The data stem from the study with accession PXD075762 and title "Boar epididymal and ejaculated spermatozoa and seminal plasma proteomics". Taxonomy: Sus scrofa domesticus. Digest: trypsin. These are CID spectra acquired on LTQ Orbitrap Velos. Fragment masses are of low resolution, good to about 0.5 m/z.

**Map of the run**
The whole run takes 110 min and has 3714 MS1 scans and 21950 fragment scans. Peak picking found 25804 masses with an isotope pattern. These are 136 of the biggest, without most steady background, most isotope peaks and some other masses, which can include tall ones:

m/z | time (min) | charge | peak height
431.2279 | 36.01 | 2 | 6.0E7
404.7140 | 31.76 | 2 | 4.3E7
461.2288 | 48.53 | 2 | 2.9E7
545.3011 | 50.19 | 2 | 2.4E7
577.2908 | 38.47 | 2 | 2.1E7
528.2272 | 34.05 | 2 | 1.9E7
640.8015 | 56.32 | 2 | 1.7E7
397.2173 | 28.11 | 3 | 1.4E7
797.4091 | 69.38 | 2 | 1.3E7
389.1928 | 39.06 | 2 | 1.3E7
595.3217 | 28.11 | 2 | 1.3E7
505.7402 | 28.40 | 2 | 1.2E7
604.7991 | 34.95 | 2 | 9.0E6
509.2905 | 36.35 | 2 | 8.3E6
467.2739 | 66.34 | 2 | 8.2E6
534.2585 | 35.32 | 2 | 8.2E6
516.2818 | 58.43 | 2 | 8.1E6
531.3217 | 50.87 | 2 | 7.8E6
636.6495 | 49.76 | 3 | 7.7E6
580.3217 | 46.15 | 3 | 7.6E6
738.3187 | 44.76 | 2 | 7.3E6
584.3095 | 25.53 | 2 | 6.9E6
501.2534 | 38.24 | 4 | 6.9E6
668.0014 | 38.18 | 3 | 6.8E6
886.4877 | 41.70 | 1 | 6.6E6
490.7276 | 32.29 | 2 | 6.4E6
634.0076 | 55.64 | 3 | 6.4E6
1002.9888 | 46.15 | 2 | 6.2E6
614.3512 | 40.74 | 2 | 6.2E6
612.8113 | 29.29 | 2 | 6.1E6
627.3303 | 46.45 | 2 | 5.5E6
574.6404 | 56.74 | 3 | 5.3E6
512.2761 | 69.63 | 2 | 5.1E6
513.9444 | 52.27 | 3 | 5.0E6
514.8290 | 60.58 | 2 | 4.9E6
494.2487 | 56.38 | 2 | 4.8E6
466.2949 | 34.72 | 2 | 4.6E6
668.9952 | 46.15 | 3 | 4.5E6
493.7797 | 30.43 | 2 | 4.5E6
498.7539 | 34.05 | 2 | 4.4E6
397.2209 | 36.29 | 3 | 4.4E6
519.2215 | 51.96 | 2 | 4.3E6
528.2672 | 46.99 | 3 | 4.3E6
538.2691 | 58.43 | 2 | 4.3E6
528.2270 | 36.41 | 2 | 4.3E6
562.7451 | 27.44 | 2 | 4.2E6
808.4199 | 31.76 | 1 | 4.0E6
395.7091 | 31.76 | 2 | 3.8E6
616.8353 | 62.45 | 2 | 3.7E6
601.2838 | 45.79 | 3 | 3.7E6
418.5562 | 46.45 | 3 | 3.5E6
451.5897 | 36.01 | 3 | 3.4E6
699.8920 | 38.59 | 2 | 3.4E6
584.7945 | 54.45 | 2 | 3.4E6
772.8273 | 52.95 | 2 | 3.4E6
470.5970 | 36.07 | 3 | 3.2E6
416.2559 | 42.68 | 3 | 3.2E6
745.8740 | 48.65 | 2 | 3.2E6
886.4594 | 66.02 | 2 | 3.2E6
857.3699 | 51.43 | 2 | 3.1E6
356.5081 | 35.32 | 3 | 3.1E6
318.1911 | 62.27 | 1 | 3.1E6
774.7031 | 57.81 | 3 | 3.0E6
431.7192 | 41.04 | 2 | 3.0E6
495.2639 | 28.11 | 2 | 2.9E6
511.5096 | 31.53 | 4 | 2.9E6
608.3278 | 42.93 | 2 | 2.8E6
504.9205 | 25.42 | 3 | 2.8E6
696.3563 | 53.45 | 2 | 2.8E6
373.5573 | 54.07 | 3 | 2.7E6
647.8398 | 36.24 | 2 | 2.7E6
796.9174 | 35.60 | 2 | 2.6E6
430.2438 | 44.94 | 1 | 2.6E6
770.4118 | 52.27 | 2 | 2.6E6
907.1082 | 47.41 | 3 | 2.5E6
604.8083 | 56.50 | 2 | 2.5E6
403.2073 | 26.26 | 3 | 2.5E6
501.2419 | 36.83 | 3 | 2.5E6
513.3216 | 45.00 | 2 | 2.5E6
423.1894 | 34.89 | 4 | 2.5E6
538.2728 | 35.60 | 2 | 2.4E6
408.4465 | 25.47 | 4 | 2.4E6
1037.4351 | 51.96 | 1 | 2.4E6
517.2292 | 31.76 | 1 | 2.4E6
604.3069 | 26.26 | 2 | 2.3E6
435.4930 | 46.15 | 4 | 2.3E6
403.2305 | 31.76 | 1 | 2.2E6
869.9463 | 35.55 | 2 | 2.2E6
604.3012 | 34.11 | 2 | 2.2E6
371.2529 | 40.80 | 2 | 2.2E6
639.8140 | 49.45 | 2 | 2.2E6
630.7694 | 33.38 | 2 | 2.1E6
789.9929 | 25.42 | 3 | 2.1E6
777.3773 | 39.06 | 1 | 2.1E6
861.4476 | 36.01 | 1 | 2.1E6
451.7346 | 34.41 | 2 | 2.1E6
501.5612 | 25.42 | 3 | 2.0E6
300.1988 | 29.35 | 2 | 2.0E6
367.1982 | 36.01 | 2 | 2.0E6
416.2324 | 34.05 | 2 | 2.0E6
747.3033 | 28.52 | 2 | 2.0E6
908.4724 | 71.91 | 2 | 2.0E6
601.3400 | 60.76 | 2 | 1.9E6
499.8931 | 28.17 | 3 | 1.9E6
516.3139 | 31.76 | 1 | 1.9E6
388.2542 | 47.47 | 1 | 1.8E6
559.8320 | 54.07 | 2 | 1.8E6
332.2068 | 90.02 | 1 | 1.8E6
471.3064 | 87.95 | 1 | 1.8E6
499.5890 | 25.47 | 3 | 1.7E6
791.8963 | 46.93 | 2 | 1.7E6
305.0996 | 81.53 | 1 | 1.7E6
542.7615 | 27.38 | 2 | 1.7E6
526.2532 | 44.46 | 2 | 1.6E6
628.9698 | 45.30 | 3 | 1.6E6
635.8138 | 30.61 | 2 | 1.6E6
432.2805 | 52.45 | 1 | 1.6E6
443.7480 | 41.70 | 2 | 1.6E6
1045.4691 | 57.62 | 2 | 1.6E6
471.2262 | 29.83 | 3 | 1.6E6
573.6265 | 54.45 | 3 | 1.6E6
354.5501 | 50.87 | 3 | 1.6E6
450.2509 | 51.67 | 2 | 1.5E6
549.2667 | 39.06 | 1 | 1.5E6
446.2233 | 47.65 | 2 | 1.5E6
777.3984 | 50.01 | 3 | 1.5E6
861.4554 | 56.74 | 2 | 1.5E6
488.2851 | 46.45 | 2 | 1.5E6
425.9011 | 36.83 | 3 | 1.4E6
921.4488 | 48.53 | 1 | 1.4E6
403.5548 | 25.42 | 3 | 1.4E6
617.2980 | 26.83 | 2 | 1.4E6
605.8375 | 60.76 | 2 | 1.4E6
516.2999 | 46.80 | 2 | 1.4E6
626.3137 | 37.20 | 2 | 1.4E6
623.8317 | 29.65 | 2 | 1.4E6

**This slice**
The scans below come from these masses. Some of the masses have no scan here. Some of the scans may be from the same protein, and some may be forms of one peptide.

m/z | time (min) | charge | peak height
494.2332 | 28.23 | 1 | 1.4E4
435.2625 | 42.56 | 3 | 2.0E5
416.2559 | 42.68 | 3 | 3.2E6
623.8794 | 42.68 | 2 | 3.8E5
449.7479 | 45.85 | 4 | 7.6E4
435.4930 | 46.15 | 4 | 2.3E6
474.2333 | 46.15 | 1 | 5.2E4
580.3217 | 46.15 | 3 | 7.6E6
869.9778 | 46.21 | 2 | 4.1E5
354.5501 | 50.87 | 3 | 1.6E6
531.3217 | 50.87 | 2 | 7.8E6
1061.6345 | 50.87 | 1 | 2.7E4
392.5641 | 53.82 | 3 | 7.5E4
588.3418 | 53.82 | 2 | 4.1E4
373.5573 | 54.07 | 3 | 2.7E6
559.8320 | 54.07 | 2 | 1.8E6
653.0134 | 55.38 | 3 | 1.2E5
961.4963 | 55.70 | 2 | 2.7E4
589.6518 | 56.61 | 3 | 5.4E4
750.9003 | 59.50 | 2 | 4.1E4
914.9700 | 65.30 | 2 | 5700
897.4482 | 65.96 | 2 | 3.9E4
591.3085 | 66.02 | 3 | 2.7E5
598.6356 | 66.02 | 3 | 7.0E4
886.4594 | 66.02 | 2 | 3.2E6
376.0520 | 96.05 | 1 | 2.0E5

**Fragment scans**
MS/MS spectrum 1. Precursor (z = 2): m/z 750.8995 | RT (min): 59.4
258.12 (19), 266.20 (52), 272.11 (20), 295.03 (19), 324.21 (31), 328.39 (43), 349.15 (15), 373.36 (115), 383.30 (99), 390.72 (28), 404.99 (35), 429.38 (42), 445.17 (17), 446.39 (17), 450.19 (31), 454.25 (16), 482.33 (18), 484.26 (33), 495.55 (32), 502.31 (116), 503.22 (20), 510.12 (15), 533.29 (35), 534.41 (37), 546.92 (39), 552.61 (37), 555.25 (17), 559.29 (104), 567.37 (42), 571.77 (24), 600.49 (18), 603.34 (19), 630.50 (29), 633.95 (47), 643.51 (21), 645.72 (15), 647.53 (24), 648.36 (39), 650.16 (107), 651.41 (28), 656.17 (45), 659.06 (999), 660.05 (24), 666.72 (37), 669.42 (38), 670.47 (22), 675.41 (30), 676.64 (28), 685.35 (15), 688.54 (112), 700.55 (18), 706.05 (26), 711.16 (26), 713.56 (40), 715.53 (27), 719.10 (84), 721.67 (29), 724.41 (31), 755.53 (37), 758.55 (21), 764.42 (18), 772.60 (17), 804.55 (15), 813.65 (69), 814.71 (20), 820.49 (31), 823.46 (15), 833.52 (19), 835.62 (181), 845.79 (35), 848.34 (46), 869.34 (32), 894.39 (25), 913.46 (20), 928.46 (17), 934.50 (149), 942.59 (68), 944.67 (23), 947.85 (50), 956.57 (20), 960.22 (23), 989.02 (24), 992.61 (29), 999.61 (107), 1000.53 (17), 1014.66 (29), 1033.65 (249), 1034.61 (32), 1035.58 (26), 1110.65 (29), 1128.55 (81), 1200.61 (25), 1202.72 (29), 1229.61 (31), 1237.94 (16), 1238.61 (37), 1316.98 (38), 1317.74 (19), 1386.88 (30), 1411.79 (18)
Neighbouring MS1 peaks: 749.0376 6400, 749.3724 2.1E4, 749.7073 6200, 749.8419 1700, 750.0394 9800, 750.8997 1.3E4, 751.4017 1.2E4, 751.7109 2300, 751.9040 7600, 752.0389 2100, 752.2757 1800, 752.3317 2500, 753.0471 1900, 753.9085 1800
Ions assigned: 659.06 [y12²⁺], 1033.65 [y9], 835.62 [y7], 934.50 [y8], 502.31 [y4], 373.36 [y3], 688.54 [y6], 650.16 [y12-H2O²⁺], 999.61 [b10], 559.29 [y5], 1128.55 [b11], 813.65 [b8], 942.59 [b9], 567.37 [b6], 484.26 [y4-H2O], 1034.61 [y9+i], 450.19 [b5-H2O], 1110.65 [b11-H2O], 1202.72 [y11-NH3], 503.22 [y4+i], 814.71 [b8+i], 1000.53 [b10+i]
Rank 1: AIPSVVVFEGEPEK, probability 99%
Source protein: Peroxiredoxin-5 (PRDX5, A0A8D1M4N8)

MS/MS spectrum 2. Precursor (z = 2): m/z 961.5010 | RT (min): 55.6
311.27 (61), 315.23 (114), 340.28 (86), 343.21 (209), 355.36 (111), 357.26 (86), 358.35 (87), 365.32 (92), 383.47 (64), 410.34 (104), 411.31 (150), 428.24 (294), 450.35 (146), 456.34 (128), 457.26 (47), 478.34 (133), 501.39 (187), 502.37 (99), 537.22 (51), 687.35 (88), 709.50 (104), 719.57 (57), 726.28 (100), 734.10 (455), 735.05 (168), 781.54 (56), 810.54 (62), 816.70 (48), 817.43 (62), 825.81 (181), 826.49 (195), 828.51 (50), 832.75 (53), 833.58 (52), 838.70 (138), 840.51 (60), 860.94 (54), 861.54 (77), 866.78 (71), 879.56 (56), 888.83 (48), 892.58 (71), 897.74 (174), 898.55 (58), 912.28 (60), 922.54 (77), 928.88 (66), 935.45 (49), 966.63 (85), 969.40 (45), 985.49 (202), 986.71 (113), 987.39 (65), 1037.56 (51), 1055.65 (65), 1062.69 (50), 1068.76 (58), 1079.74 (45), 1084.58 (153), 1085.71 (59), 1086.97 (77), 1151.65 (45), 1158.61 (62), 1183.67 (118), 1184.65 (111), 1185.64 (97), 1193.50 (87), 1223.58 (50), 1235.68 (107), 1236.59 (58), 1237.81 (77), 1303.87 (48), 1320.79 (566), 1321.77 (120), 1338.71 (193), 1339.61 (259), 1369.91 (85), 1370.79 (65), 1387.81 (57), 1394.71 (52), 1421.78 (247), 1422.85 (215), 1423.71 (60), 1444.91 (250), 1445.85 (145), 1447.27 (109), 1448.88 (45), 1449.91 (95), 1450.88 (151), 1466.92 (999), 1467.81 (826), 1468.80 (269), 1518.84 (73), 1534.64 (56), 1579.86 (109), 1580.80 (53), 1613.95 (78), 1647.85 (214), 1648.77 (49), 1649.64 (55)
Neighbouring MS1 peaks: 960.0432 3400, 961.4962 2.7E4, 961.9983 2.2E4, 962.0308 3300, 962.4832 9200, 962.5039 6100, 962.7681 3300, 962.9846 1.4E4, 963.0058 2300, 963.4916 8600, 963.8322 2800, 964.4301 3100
Ions assigned: 1466.92 [y13], 1467.81 [y13+i], 734.10 [y13²⁺], 428.24 [a5], 1421.78 [b14], 1422.85 [b14+i], 1647.85 [b16], 343.21 [b4], 985.49 [y8], 501.39 [y4], 1084.58 [y9], 456.34 [b5], 1183.67 [y10], 315.23 [a4], 1184.65 [y10+i], 1579.86 [y14], 1235.68 [b12], 687.35 [y6], 1369.91 [y12], 1518.84 [b15], 1370.79 [y12+i], 810.54 [a9], 1085.71 [y9+i], 1236.59 [b12+i], 1580.80 [y14+i], 1648.77 [b16+i], 457.26 [b5+i], 1448.88 [y13-H2O]
Rank 1: VGDAIPSVVVFEGEPEKK with a sodium ion in place of a proton (+21.982 Da) (unlocalised), probability 90%
Source protein: Peroxiredoxin-5 (PRDX5, A0A8D1M4N8)

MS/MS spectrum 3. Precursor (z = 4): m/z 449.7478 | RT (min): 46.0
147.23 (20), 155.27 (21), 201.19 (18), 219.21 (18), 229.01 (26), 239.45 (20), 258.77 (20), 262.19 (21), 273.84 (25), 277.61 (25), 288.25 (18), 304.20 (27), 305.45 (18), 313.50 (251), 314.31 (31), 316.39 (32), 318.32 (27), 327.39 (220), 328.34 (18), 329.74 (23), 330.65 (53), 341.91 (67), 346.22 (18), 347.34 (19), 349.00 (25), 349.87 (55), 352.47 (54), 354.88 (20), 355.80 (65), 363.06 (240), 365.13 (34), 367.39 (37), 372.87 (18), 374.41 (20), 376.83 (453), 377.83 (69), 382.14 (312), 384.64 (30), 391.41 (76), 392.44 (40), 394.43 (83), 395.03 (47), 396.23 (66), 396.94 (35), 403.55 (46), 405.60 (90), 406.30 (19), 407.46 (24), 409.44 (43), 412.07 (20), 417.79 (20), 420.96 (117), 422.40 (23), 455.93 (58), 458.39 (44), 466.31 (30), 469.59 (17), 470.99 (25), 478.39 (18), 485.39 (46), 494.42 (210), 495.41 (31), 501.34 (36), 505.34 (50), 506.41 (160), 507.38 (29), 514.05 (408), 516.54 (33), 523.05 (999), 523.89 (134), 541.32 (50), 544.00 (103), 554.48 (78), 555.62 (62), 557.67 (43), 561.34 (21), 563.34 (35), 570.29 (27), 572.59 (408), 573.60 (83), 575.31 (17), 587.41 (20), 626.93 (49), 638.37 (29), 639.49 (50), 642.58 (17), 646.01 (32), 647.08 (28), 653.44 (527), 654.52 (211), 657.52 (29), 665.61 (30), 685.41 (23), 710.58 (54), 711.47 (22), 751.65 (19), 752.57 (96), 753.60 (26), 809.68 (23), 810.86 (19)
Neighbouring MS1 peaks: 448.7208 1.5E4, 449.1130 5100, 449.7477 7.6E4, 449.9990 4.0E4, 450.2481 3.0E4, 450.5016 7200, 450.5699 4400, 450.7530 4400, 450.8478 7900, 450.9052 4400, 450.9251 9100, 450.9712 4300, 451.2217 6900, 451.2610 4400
Ions assigned: 523.05 [y9²⁺], 653.44 [b6], 376.83 [b7²⁺], 572.59 [y10²⁺], 382.14 [y10³⁺], 327.39 [b6²⁺], 654.52 [b6+i], 506.41 [b5], 752.57 [b7], 394.43 [y7²⁺], 516.54 [y4], 507.38 [b5+i], 753.60 [b7+i], 587.41 [y5], 147.23 [y1]
Rank 1: THLPGFVEQAEALK[+57.0215]AK, probability 65%
Source protein: Peroxiredoxin-5 (PRDX5, A0A8D1M4N8), if the peptide is right

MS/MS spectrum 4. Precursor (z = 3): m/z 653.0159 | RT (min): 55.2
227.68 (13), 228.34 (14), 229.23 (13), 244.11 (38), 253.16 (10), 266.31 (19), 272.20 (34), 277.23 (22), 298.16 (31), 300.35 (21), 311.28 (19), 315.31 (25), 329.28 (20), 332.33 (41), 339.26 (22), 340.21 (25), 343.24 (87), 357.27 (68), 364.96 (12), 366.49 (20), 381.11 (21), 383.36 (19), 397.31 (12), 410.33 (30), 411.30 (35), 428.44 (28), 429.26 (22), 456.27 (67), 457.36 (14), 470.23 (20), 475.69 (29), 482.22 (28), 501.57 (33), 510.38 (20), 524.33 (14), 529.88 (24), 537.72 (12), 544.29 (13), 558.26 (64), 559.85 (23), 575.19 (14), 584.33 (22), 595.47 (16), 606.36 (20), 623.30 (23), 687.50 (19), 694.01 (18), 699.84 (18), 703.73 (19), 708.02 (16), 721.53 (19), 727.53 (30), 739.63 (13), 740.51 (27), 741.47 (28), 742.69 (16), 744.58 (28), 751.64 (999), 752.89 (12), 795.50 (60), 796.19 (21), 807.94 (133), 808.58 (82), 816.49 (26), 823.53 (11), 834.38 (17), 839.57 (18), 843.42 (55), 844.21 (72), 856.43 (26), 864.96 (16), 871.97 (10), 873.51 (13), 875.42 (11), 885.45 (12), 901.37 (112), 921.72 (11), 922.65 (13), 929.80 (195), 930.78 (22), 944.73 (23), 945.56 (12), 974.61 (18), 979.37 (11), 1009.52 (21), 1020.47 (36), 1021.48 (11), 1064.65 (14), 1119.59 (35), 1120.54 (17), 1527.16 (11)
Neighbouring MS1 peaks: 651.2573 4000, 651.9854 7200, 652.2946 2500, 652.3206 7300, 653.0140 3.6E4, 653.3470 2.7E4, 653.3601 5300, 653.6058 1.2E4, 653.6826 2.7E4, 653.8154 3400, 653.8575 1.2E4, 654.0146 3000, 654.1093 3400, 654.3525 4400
Compared with scan 2, the neutral mass is about 35.04 Da heavier. Recurring here: scan 2's b4 and b5. Shifted by that mass, divided by the ion's charge: that scan's y8 to 1020.47, y9 to 1119.59, y13²⁺ to 751.64.
Ions assigned: 751.64 [y13²⁺], 929.80 [y17²⁺], 807.94 [y14²⁺], 901.37 [y16²⁺], 343.24 [b4], 456.27 [b5], 558.26 [y4], 843.42 [y15²⁺], 332.33 [y2], 244.11 [a3], 1020.47 [y8], 1119.59 [y9], 272.20 [b3], 744.58 [y6], 856.43 [y7-NH3], 1120.54 [y9+i], 457.36 [b5+i], 1021.48 [y8+i]
Rank 1: VGDAIPSVVVFEGEPEK[+57.0215]K, probability 65%; alternatively VGDAIPSVVVFEGEPEKK[+57.0215], probability 5%
Source protein: Peroxiredoxin-5 (PRDX5, A0A8D1M4N8), if the peptide is right

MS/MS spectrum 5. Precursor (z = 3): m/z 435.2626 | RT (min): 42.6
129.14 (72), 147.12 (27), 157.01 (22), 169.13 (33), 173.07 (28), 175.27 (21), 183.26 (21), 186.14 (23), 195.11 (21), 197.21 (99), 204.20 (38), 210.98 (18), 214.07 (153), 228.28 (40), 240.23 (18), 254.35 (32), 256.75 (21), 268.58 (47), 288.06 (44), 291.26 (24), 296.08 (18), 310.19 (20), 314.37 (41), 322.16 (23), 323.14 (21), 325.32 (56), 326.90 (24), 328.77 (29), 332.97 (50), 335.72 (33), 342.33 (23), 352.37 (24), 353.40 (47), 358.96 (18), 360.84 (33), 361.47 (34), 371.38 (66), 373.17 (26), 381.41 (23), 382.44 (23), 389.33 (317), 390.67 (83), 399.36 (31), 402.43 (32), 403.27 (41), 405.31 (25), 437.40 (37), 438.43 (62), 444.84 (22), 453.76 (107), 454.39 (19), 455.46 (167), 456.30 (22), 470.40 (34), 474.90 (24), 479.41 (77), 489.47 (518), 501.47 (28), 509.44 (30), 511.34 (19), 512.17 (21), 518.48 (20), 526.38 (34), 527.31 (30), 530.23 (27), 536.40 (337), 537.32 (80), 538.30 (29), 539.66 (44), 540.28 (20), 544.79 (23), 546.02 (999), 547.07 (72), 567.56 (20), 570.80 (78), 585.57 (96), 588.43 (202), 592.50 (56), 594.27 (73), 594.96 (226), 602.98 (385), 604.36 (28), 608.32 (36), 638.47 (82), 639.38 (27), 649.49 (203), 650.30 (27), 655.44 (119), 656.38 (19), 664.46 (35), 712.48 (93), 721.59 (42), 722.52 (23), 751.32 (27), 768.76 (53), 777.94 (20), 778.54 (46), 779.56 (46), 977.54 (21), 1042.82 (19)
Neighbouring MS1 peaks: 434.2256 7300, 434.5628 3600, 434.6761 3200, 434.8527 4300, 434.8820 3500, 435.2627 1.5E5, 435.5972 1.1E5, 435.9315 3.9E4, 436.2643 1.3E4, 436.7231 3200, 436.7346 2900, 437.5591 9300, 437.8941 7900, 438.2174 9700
Ions assigned: nothing assigned
Rank 1: unidentified

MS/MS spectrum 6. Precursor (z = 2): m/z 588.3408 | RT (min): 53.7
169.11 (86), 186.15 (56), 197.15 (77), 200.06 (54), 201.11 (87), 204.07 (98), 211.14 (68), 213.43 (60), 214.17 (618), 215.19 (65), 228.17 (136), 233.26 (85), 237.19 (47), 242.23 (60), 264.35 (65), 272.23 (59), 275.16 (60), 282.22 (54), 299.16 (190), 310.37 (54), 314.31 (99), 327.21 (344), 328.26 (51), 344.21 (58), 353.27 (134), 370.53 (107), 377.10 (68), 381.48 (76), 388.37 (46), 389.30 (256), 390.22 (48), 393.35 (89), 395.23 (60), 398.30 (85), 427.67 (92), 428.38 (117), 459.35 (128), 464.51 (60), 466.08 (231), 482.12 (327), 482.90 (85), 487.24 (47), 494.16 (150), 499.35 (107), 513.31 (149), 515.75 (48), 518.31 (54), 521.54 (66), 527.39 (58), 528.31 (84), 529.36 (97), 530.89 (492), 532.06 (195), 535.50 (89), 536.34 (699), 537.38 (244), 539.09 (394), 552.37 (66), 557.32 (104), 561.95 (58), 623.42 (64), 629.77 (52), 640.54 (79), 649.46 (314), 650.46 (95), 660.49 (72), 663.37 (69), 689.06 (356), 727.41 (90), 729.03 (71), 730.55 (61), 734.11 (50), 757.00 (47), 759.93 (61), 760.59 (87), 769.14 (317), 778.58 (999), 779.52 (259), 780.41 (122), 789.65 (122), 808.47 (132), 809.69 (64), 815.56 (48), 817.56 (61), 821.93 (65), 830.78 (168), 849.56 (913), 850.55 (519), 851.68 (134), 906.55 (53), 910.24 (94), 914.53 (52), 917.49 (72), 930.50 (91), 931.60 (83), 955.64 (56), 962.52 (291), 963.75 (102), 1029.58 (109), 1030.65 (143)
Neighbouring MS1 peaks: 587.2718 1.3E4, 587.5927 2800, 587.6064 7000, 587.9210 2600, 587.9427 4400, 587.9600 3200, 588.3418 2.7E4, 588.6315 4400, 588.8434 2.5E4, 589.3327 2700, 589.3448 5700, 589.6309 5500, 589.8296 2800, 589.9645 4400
Ions assigned: 778.58 [y6], 849.56 [y7], 536.34 [y4], 214.17 [b2], 850.55 [y7+i], 539.09 [y9²⁺], 327.21 [b3], 482.12 [y8²⁺], 649.46 [y5], 962.52 [y8], 779.52 [y6+i], 389.30 [y3], 537.38 [y4+i], 299.16 [a3], 1029.58 [b9], 499.35 [a5], 204.07 [y2], 650.46 [y5+i], 398.30 [b4], 640.54 [b6], 197.15 [b2-NH3], 623.42 [b6-NH3], 527.39 [b5], 955.64 [b8-NH3], 518.31 [y4-H2O], 390.22 [y3+i]
Rank 1: VNLAELFK[+57.0215]GK, probability 75%
Source protein: Peroxiredoxin-5 (PRDX5, A0A8D1M4N8), if the peptide is right

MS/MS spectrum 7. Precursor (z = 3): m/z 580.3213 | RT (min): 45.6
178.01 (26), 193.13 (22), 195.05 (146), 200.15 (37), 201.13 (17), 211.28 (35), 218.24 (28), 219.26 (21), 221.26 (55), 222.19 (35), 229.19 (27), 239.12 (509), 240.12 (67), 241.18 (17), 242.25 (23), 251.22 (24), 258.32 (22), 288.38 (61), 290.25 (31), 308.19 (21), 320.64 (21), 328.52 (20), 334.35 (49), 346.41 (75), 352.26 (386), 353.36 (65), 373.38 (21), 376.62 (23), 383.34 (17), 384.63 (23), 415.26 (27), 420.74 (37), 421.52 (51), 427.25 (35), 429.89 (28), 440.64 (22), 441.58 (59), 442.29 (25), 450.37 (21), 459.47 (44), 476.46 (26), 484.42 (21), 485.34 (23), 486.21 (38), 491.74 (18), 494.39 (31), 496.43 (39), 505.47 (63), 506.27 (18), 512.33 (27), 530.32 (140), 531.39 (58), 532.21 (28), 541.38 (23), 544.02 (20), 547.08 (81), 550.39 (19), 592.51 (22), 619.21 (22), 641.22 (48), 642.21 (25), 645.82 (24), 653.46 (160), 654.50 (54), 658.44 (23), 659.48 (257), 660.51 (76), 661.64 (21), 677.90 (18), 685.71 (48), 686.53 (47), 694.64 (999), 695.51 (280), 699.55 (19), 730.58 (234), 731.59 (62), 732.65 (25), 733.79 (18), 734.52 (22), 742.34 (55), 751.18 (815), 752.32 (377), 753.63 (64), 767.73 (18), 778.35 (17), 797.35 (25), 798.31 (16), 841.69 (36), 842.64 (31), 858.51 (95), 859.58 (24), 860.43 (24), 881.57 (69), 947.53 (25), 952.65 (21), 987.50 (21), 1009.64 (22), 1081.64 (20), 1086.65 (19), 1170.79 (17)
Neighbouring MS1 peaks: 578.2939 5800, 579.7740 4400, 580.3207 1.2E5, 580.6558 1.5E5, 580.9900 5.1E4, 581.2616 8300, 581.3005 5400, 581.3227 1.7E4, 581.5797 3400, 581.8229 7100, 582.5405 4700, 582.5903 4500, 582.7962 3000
Ions assigned: 694.64 [y13²⁺], 751.18 [y14²⁺], 239.12 [b2], 352.26 [b3], 659.48 [y6], 730.58 [y7], 653.46 [b6], 530.32 [y5], 858.51 [y8], 547.08 [y15³⁺], 660.51 [y6+i], 346.41 [y3], 881.57 [b8], 353.36 [b3+i], 731.59 [y7+i], 531.39 [y5+i], 654.50 [b6+i], 459.47 [y4], 218.24 [y2], 859.58 [y8+i], 1009.64 [b9], 987.50 [y9], 1086.65 [y10]
Rank 1: THLPGFVEQAEALKAK, probability 99%
Source protein: Peroxiredoxin-5 (PRDX5, A0A8D1M4N8)

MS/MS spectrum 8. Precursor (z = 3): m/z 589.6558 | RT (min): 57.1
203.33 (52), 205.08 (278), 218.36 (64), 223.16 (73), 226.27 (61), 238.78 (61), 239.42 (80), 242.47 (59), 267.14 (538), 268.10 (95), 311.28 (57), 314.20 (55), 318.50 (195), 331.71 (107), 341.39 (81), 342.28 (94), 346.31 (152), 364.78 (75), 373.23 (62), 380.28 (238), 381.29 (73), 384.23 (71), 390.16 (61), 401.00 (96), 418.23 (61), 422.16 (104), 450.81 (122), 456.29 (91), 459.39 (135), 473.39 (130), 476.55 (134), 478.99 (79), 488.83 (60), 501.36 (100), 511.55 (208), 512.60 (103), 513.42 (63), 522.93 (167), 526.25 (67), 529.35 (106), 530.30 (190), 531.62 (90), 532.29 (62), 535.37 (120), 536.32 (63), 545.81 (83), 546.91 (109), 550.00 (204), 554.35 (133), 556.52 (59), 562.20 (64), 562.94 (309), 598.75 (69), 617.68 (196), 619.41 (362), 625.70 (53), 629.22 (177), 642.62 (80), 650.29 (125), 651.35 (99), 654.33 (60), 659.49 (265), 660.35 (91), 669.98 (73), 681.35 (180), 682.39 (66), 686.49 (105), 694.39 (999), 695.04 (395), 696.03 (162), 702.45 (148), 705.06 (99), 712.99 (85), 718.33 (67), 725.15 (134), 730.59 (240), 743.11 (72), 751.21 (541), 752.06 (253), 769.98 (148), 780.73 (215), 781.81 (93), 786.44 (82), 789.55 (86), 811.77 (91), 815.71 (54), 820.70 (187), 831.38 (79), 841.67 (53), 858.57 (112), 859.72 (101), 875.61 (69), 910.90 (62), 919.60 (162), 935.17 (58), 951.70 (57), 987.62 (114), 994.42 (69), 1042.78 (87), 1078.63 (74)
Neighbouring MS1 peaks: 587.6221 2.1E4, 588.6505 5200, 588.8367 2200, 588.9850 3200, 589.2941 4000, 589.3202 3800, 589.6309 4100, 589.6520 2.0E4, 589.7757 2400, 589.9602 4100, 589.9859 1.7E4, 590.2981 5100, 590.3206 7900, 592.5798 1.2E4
Compared with scan 7, this peptide measures about 28.00 Da heavier. Shared peaks include that scan's y4, y5, y6, y7, y8, y9, y13²⁺ and y14²⁺. Shifted by that mass: scan 7's b2 to 267.14, b3 to 380.28, b6 to 681.35.
Ions assigned: 694.39 [y13²⁺], 751.21 [y14²⁺], 267.14 [b2], 619.41 [b11²⁺], 659.49 [y6], 730.59 [y7], 380.28 [b3], 617.68 [y11²⁺], 530.30 [y5], 681.35 [b6], 346.31 [y3], 702.45 [b13-H2O²⁺], 459.39 [y4], 987.62 [y9], 858.57 [y8], 660.35 [y6+i], 341.39 [b6²⁺], 381.29 [b3+i], 682.39 [b6+i], 218.36 [y2]
Rank 1: [+27.9949]-THLPGFVEQAEALKAK, probability 75%; alternatively T[+27.9949]HLPGFVEQAEALKAK, probability 5%
Source protein: Peroxiredoxin-5 (PRDX5, A0A8D1M4N8), if the peptide is right

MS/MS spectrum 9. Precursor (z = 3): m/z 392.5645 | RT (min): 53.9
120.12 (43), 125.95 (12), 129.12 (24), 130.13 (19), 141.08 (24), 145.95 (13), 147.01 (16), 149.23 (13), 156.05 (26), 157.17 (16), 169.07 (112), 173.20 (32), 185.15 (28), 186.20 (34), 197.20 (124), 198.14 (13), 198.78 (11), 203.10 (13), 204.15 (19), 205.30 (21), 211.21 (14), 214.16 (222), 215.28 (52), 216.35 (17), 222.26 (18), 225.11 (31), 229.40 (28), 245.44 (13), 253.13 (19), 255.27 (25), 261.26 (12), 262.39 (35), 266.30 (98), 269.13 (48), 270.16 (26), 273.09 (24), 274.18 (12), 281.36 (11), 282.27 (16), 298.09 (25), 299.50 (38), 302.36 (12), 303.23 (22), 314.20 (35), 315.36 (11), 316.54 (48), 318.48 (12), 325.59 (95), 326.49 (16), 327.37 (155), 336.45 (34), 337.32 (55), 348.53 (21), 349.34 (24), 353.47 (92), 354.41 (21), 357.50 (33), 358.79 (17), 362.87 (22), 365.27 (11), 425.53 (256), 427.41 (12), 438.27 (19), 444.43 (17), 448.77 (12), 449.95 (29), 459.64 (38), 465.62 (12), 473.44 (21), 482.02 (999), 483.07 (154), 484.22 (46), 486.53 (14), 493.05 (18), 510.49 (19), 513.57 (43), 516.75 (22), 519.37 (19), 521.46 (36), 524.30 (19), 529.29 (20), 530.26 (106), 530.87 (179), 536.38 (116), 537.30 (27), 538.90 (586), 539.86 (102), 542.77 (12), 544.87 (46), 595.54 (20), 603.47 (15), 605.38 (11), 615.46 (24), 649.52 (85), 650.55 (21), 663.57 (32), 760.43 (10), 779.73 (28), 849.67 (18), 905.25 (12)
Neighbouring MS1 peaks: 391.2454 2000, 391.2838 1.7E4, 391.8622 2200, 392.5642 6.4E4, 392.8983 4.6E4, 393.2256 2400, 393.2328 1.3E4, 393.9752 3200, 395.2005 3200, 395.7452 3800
Ions assigned: 482.02 [y8²⁺], 538.90 [y9²⁺], 425.53 [y7²⁺], 214.16 [b2], 327.37 [b3], 197.20 [b2-NH3], 536.38 [y4], 530.26 [y9-H2O²⁺ or y9-NH3²⁺], 325.59 [y5²⁺], 649.52 [y5], 120.12 [imm F], 537.30 [y4+i], 650.55 [y5+i]
Rank 1: VNLAELFK[+57.0215]GK, probability 65%
Source protein: Peroxiredoxin-5 (PRDX5, A0A8D1M4N8), if the peptide is right

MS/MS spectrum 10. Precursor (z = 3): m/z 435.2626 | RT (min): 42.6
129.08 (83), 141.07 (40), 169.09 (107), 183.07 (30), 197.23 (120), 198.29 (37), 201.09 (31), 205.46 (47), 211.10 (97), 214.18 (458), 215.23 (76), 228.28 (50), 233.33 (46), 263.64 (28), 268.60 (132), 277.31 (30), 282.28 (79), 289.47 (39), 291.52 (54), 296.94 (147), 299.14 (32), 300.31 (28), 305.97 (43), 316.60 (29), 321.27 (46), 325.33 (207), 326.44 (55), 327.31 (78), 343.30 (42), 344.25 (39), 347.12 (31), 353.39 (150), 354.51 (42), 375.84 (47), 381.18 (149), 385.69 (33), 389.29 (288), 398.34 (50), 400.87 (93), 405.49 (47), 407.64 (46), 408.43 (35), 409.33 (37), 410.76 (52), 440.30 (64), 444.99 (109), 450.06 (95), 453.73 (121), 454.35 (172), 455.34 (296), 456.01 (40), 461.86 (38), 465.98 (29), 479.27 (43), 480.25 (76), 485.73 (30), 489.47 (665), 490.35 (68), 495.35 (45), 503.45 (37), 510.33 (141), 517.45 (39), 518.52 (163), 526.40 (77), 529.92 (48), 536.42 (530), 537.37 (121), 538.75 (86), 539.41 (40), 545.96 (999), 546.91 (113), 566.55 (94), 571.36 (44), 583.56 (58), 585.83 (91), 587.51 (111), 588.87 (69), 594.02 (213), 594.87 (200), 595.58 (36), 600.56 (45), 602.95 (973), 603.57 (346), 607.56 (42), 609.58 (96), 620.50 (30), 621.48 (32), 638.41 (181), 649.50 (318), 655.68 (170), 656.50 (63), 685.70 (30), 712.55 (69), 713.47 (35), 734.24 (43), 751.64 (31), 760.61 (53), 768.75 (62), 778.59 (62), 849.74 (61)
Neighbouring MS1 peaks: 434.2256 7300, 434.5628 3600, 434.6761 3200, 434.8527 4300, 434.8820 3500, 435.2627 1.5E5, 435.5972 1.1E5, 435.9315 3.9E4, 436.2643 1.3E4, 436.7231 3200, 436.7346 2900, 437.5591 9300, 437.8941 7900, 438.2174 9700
Ions assigned: nothing assigned
Rank 1: none found

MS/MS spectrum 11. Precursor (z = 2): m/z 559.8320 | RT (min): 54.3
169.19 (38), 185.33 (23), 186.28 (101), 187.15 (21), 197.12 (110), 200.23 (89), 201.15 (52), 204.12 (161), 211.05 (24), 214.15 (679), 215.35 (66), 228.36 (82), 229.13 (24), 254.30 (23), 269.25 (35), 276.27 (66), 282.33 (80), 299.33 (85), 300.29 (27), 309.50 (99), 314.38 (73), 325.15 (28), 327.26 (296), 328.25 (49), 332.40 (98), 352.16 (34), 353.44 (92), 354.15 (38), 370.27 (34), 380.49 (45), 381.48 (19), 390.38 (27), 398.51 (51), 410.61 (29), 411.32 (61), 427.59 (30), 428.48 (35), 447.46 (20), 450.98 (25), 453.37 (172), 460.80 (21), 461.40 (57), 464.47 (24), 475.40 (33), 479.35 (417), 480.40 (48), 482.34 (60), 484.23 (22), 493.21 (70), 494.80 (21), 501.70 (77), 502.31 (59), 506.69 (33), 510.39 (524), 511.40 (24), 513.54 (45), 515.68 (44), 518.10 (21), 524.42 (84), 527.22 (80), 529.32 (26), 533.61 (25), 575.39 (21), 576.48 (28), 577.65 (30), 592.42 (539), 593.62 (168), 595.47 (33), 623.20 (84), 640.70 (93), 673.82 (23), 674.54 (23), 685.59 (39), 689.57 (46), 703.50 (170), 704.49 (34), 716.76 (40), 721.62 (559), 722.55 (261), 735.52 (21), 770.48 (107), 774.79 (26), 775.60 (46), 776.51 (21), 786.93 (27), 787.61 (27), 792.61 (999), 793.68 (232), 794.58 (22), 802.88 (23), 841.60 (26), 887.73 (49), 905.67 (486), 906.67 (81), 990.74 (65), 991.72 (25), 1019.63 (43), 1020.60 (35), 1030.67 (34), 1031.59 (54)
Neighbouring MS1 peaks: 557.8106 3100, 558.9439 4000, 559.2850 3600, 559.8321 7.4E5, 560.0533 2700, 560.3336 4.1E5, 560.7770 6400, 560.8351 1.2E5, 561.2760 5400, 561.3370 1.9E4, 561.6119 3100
Ions assigned: 792.61 [y7], 214.15 [b2], 721.62 [y6], 592.42 [y5], 510.39 [y9²⁺], 905.67 [y8], 479.35 [y4], 327.26 [b3], 722.55 [y6+i], 793.68 [y7+i], 453.37 [y8²⁺], 703.50 [y6-H2O], 593.62 [y5+i], 204.12 [y2], 197.12 [b2-NH3], 770.48 [b7-NH3], 186.28 [a2 or y2-H2O], 332.40 [y3], 640.70 [b6], 299.33 [a3], 906.67 [y8+i], 527.22 [b5], 461.40 [y4-H2O], 480.40 [y4+i], 1019.63 [y9], 1020.60 [y9+i], 370.27 [a4], 787.61 [b7], 575.39 [y5-NH3]
Rank 1: VNLAELFKGK, probability 99%
Source protein: Peroxiredoxin-5 (PRDX5, A0A8D1M4N8)

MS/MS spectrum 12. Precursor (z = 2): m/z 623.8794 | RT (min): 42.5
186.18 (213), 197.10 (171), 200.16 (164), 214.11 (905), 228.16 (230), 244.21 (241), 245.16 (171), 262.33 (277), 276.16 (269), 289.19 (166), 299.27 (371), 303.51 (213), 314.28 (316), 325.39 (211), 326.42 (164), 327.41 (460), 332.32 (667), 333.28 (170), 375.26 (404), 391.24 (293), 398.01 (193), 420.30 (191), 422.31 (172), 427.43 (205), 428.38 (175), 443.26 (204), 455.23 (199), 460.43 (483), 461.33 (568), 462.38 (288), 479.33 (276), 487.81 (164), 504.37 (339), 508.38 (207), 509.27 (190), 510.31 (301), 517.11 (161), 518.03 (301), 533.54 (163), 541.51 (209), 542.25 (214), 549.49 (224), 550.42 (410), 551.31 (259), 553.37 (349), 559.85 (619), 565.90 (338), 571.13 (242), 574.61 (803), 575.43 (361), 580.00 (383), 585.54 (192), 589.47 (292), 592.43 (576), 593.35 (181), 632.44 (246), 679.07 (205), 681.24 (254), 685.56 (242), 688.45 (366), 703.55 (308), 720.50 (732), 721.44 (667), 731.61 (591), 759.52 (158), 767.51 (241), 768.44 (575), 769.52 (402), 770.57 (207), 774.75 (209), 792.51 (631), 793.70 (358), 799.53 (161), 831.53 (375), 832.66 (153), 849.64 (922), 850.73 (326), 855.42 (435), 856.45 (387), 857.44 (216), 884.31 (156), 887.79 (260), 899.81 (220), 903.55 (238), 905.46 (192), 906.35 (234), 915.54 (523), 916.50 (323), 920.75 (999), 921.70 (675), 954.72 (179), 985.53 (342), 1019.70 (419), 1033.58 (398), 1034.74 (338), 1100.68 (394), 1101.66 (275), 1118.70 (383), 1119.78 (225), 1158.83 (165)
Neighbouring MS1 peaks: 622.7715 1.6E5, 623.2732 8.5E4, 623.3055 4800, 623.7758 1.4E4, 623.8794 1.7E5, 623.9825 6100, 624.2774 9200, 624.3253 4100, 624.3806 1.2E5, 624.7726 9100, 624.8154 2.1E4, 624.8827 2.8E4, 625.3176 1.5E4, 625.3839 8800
Compared with scan 11, the neutral mass is about 128.09 Da heavier. The peaks in common include that scan's y3, y4, y5, y6, y7, y8, y9 and y9²⁺. Moved by the same mass: scan 11's b3 to 455.23 (b4 here), b6 to 768.44 (b7 here), b7 to 915.54 (b8 here).
Ions assigned: 721.44 [y6], 332.32 [y3], 792.51 [y7], 559.85 [y10²⁺], 592.43 [y5], 768.44 [b7], 461.33 [y4-H2O], 915.54 [b8], 1019.70 [y9], 1100.68 [b10], 1118.70 [y10], 793.70 [y7+i], 916.50 [b8+i], 314.28 [a3], 510.31 [y9²⁺], 479.33 [y4], 228.16 [b2], 1119.78 [y10+i], 186.18 [y2-H2O], 508.38 [b5-H2O], 427.43 [a4], 455.23 [b4], 905.46 [y8], 593.35 [y5+i], 200.16 [a2]
Rank 1: KVNLAELFKGK, probability 85%; alternatively VNLAELFKGKK, probability 15%
Source protein: Peroxiredoxin-5 (PRDX5, A0A8D1M4N8)

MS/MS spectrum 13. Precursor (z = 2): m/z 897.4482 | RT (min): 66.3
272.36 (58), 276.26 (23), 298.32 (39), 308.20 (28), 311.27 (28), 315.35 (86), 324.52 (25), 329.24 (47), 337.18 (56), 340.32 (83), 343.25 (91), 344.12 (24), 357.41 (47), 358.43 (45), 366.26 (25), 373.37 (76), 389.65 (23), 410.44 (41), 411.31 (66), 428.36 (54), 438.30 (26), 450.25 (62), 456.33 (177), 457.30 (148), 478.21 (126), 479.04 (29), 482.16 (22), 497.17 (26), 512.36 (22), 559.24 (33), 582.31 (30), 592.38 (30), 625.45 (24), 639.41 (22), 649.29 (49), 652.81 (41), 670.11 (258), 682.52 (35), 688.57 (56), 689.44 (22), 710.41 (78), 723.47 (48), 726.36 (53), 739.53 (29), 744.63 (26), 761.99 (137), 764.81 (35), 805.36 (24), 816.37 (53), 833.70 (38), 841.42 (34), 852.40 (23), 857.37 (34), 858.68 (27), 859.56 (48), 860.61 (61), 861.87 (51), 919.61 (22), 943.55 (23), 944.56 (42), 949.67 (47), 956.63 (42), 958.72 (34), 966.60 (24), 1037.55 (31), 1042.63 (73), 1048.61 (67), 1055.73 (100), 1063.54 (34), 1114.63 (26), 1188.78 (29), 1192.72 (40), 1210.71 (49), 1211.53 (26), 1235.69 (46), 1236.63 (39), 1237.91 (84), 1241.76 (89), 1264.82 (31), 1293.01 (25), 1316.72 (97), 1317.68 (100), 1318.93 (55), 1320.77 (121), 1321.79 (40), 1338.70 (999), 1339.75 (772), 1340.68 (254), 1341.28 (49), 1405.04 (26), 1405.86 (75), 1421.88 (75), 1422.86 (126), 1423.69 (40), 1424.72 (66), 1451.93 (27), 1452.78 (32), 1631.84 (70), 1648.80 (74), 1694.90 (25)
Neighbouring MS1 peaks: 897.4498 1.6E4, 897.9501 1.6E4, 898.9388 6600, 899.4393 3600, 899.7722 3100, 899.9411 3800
Compared with scan 2, the neutral mass is about 128.11 Da lighter. Recurring here: that scan's b4, b5, b12 and b14. Moved by the same mass: scan 2's y4 to 373.37 (y3 here), y9 to 956.63 (y8 here), y10 to 1055.73 (y9 here), y12 to 1241.76 (y11 here), y13 to 1338.70 (y12 here).
Ions assigned: 1338.70 [y12], 1339.75 [y12+i], 670.11 [y12²⁺], 456.33 [b5], 761.99 [y14²⁺], 1320.77 [y12-H2O], 1055.73 [y9], 343.25 [b4], 1241.76 [y11], 315.35 [a4], 710.41 [y6], 373.37 [y3], 1421.88 [b14], 272.36 [b3], 428.36 [a5], 1235.69 [b12], 956.63 [y8], 1236.63 [b12+i], 1037.55 [y9-H2O], 1264.82 [a13], 739.53 [b8], 1451.93 [y13], 438.30 [b5-H2O], 1694.90 [y16], 276.26 [y2], 919.61 [b10-H2O]
Rank 1: VGDAIPSVVVFEGEPEK and a sodium ion in place of a proton (+21.982 Da), position not fixed by the fragments, probability 90%
Source protein: Peroxiredoxin-5 (PRDX5, A0A8D1M4N8)

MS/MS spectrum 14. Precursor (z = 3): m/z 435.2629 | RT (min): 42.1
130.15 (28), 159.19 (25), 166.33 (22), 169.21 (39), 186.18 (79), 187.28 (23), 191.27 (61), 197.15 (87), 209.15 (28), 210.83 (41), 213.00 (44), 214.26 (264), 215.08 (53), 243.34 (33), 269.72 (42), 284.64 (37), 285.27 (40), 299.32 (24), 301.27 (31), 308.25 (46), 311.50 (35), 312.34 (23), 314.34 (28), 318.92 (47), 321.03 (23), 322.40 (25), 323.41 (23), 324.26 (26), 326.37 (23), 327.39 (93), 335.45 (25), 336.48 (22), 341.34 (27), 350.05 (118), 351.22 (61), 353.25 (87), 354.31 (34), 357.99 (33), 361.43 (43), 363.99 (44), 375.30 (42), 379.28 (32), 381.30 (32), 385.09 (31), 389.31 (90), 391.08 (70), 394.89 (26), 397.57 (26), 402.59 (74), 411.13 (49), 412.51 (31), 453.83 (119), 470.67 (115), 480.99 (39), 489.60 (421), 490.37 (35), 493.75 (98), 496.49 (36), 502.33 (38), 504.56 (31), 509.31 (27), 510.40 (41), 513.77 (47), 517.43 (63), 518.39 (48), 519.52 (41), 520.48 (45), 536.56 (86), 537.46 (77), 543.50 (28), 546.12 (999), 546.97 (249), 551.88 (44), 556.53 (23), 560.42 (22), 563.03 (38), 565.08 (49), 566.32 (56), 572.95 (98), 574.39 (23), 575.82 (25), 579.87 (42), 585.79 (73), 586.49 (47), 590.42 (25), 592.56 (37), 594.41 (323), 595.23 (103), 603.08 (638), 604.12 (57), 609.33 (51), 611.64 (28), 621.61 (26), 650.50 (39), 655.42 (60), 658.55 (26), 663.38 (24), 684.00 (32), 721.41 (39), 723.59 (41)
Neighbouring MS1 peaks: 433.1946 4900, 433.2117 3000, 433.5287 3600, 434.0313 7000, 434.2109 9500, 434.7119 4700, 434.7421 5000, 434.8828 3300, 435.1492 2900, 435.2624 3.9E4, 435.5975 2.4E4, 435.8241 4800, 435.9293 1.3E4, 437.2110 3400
Ions assigned: 546.12 [y9²⁺], 603.08 [y10²⁺], 489.60 [y8²⁺], 214.26 [b2], 453.83 [y7²⁺], 327.39 [b3], 389.31 [y6²⁺], 197.15 [b2-NH3], 517.43 [y4]
Rank 1: VNLAELFK[+57.0215]GKK, probability 35%; alternatively VNLAELFKGK[+57.0215]K, probability 35%
Source protein: Peroxiredoxin-5 (PRDX5, A0A8D1M4N8), if the peptide is right

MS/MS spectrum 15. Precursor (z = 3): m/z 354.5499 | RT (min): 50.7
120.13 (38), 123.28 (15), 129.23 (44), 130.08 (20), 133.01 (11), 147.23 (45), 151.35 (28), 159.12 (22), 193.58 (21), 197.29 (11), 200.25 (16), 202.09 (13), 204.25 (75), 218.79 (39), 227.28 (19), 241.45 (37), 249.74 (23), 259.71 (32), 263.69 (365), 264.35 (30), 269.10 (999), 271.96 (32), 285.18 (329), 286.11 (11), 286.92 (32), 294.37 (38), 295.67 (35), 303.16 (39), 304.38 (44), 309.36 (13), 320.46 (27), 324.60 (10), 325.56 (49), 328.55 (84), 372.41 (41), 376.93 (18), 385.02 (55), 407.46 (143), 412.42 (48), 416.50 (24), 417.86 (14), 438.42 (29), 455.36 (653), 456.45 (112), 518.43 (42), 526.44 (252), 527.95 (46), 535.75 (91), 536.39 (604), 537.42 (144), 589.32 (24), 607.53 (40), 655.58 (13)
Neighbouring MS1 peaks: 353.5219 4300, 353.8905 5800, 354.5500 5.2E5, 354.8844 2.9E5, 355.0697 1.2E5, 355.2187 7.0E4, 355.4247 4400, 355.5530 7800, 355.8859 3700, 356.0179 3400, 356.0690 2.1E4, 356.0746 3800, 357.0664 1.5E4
Compared with scan 12, the neutral mass is about 185.12 Da lighter. Shared peaks include that scan's b4. Moved by the same mass: scan 12's y3 to 147.23 (y1 here), y4 to 294.37 (y2 here), y5 to 407.46 (y3 here), y6 to 536.39 (y4 here), y7 to 607.53 (y5 here).
Ions assigned: 269.10 [y4²⁺], 455.36 [b4], 536.39 [y4], 263.69 [b5²⁺], 526.44 [b5], 537.42 [y4+i], 407.46 [y3], 456.45 [b4+i], 328.55 [b6²⁺], 204.25 [y3²⁺], 385.02 [b7²⁺], 147.23 [y1], 304.38 [y5²⁺], 129.23 [y1-H2O], 518.43 [y4-H2O], 607.53 [y5], 120.13 [imm F], 294.37 [y2]
Rank 1: KVNLAELFK, probability 99%
Source protein: Peroxiredoxin-5 (PRDX5, A0A8D1M4N8)

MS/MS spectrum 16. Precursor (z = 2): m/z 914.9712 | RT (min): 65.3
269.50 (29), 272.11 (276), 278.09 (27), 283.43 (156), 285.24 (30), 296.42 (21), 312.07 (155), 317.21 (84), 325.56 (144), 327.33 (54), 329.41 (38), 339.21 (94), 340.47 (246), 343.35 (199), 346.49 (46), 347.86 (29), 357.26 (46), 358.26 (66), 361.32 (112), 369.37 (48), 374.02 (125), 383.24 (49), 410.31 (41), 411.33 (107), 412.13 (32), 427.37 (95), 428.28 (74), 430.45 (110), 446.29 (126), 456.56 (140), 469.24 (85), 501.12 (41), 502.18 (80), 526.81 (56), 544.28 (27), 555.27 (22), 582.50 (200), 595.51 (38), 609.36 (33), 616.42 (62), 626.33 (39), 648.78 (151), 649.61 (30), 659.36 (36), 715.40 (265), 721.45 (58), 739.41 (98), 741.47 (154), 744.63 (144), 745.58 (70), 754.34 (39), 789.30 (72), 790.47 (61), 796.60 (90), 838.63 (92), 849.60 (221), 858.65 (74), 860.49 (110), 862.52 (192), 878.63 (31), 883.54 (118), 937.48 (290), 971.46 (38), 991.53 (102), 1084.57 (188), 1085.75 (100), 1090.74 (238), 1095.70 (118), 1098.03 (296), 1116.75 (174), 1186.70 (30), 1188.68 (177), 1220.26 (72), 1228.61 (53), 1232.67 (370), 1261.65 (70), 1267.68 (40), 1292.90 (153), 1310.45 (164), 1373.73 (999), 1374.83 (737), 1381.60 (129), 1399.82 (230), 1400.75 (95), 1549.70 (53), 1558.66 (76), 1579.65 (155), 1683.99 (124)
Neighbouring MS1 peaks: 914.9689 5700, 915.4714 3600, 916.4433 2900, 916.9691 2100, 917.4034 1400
Against scan 13, this peptide measures about 35.05 Da heavier. Shared peaks include scan 13's b3, b4 and b8. Moved by the same mass: that scan's y8 to 991.53, y9 to 1090.74, y12 to 1373.73.
Ions assigned: 1373.73 [y12], 1374.83 [y12+i], 937.48 [b10], 272.11 [b3], 1090.74 [y9], 1399.82 [b14], 343.35 [b4], 1084.57 [b11], 1381.60 [b14-H2O], 430.45 [y3], 991.53 [y8], 1085.75 [b11+i], 739.41 [b8], 1400.75 [b14+i], 838.63 [b9], 616.42 [y5], 721.45 [b8-H2O], 595.51 [y10²⁺]
Rank 1: VGDAIPSVVVFEGEPE[+57.0215]K, probability 55%; alternatively VGDAIPSVVVFEGEPEK[+57.0215], probability 15%
Source protein: Peroxiredoxin-5 (PRDX5, A0A8D1M4N8), if the peptide is right

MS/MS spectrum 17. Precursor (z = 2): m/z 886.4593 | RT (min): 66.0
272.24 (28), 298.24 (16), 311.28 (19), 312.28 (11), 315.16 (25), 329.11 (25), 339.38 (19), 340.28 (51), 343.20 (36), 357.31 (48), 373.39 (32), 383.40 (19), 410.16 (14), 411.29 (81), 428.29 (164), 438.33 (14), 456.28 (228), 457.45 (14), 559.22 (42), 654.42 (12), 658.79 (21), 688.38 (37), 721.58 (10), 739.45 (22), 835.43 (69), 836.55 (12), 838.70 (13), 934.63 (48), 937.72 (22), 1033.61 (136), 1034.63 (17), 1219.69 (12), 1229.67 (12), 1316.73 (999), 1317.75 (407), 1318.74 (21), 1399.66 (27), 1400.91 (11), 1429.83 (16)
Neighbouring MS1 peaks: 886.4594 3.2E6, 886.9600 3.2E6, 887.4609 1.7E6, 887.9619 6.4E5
Compared with scan 13, this peptide measures about 21.98 Da lighter. Shared peaks include that scan's b3, b4, b5, b8 and y3. Moved by the same mass: scan 13's b14 to 1399.66, y6 to 688.38, y8 to 934.63, y9 to 1033.61, y12 to 1316.73.
Ions assigned: 1316.73 [y12], 1317.75 [y12+i], 456.28 [b5], 428.29 [a5], 1033.61 [y9], 835.43 [y7], 934.63 [y8], 559.22 [y5], 688.38 [y6], 343.20 [b4], 373.39 [y3], 272.24 [b3], 1399.66 [b14], 315.16 [a4], 937.72 [b10], 739.45 [b8], 658.79 [y12²⁺], 1034.63 [y9+i], 438.33 [b5-H2O], 457.45 [b5+i], 836.55 [y7+i]
Rank 1: VGDAIPSVVVFEGEPEK, probability 99%
Source protein: Peroxiredoxin-5 (PRDX5, A0A8D1M4N8)

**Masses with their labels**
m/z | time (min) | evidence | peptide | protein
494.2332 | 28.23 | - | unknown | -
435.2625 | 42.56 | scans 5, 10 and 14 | VNLAELFK[+57.0215]GKK (only a guess) | PRDX5, if the peptide is right
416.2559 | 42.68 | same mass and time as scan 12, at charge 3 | KVNLAELFKGK | PRDX5
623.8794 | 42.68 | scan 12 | KVNLAELFKGK | PRDX5
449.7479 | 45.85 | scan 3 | THLPGFVEQAEALK[+57.0215]AK (uncertain) | PRDX5, if the peptide is right
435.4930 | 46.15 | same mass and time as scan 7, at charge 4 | THLPGFVEQAEALKAK | PRDX5
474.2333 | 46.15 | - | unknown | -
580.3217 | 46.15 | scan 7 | THLPGFVEQAEALKAK | PRDX5
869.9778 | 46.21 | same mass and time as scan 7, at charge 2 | THLPGFVEQAEALKAK | PRDX5
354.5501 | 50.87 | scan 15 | KVNLAELFK | PRDX5
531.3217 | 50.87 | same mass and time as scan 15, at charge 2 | KVNLAELFK | PRDX5
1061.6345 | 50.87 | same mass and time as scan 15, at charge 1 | KVNLAELFK | PRDX5
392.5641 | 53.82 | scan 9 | VNLAELFK[+57.0215]GK (uncertain) | PRDX5, if the peptide is right
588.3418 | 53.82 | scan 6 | VNLAELFK[+57.0215]GK (uncertain) | PRDX5, if the peptide is right
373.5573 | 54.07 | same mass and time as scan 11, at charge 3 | VNLAELFKGK | PRDX5
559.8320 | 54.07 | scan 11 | VNLAELFKGK | PRDX5
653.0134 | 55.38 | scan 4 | VGDAIPSVVVFEGEPEK[+57.0215]K (uncertain) | PRDX5, if the peptide is right
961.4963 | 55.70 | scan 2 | VGDAIPSVVVFEGEPEKK plus a sodium ion in place of a proton (+21.982 Da), site not determined | PRDX5
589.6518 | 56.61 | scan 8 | [+27.9949]-THLPGFVEQAEALKAK (uncertain) | PRDX5, if the peptide is right
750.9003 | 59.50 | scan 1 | AIPSVVVFEGEPEK | PRDX5
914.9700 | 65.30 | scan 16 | VGDAIPSVVVFEGEPE[+57.0215]K (uncertain) | PRDX5, if the peptide is right
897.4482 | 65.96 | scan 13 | VGDAIPSVVVFEGEPEK and a sodium ion in place of a proton (+21.982 Da), position not fixed by the fragments | PRDX5
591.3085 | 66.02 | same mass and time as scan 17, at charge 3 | VGDAIPSVVVFEGEPEK | PRDX5
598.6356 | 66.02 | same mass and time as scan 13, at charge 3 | VGDAIPSVVVFEGEPEK with a sodium ion in place of a proton (+21.982 Da) (unlocalised) | PRDX5
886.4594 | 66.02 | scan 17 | VGDAIPSVVVFEGEPEK | PRDX5
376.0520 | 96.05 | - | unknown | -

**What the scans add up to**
- Scans 1, 2, 7, 11, 12, 13, 15 and 17: 7 peptides of Peroxiredoxin-5 (PRDX5, A0A8D1M4N8). These scans cover residues 6-33 and 51-66 of its 162 residues. Scans 3, 4, 6, 8, 9, 14 and 16 may belong here too.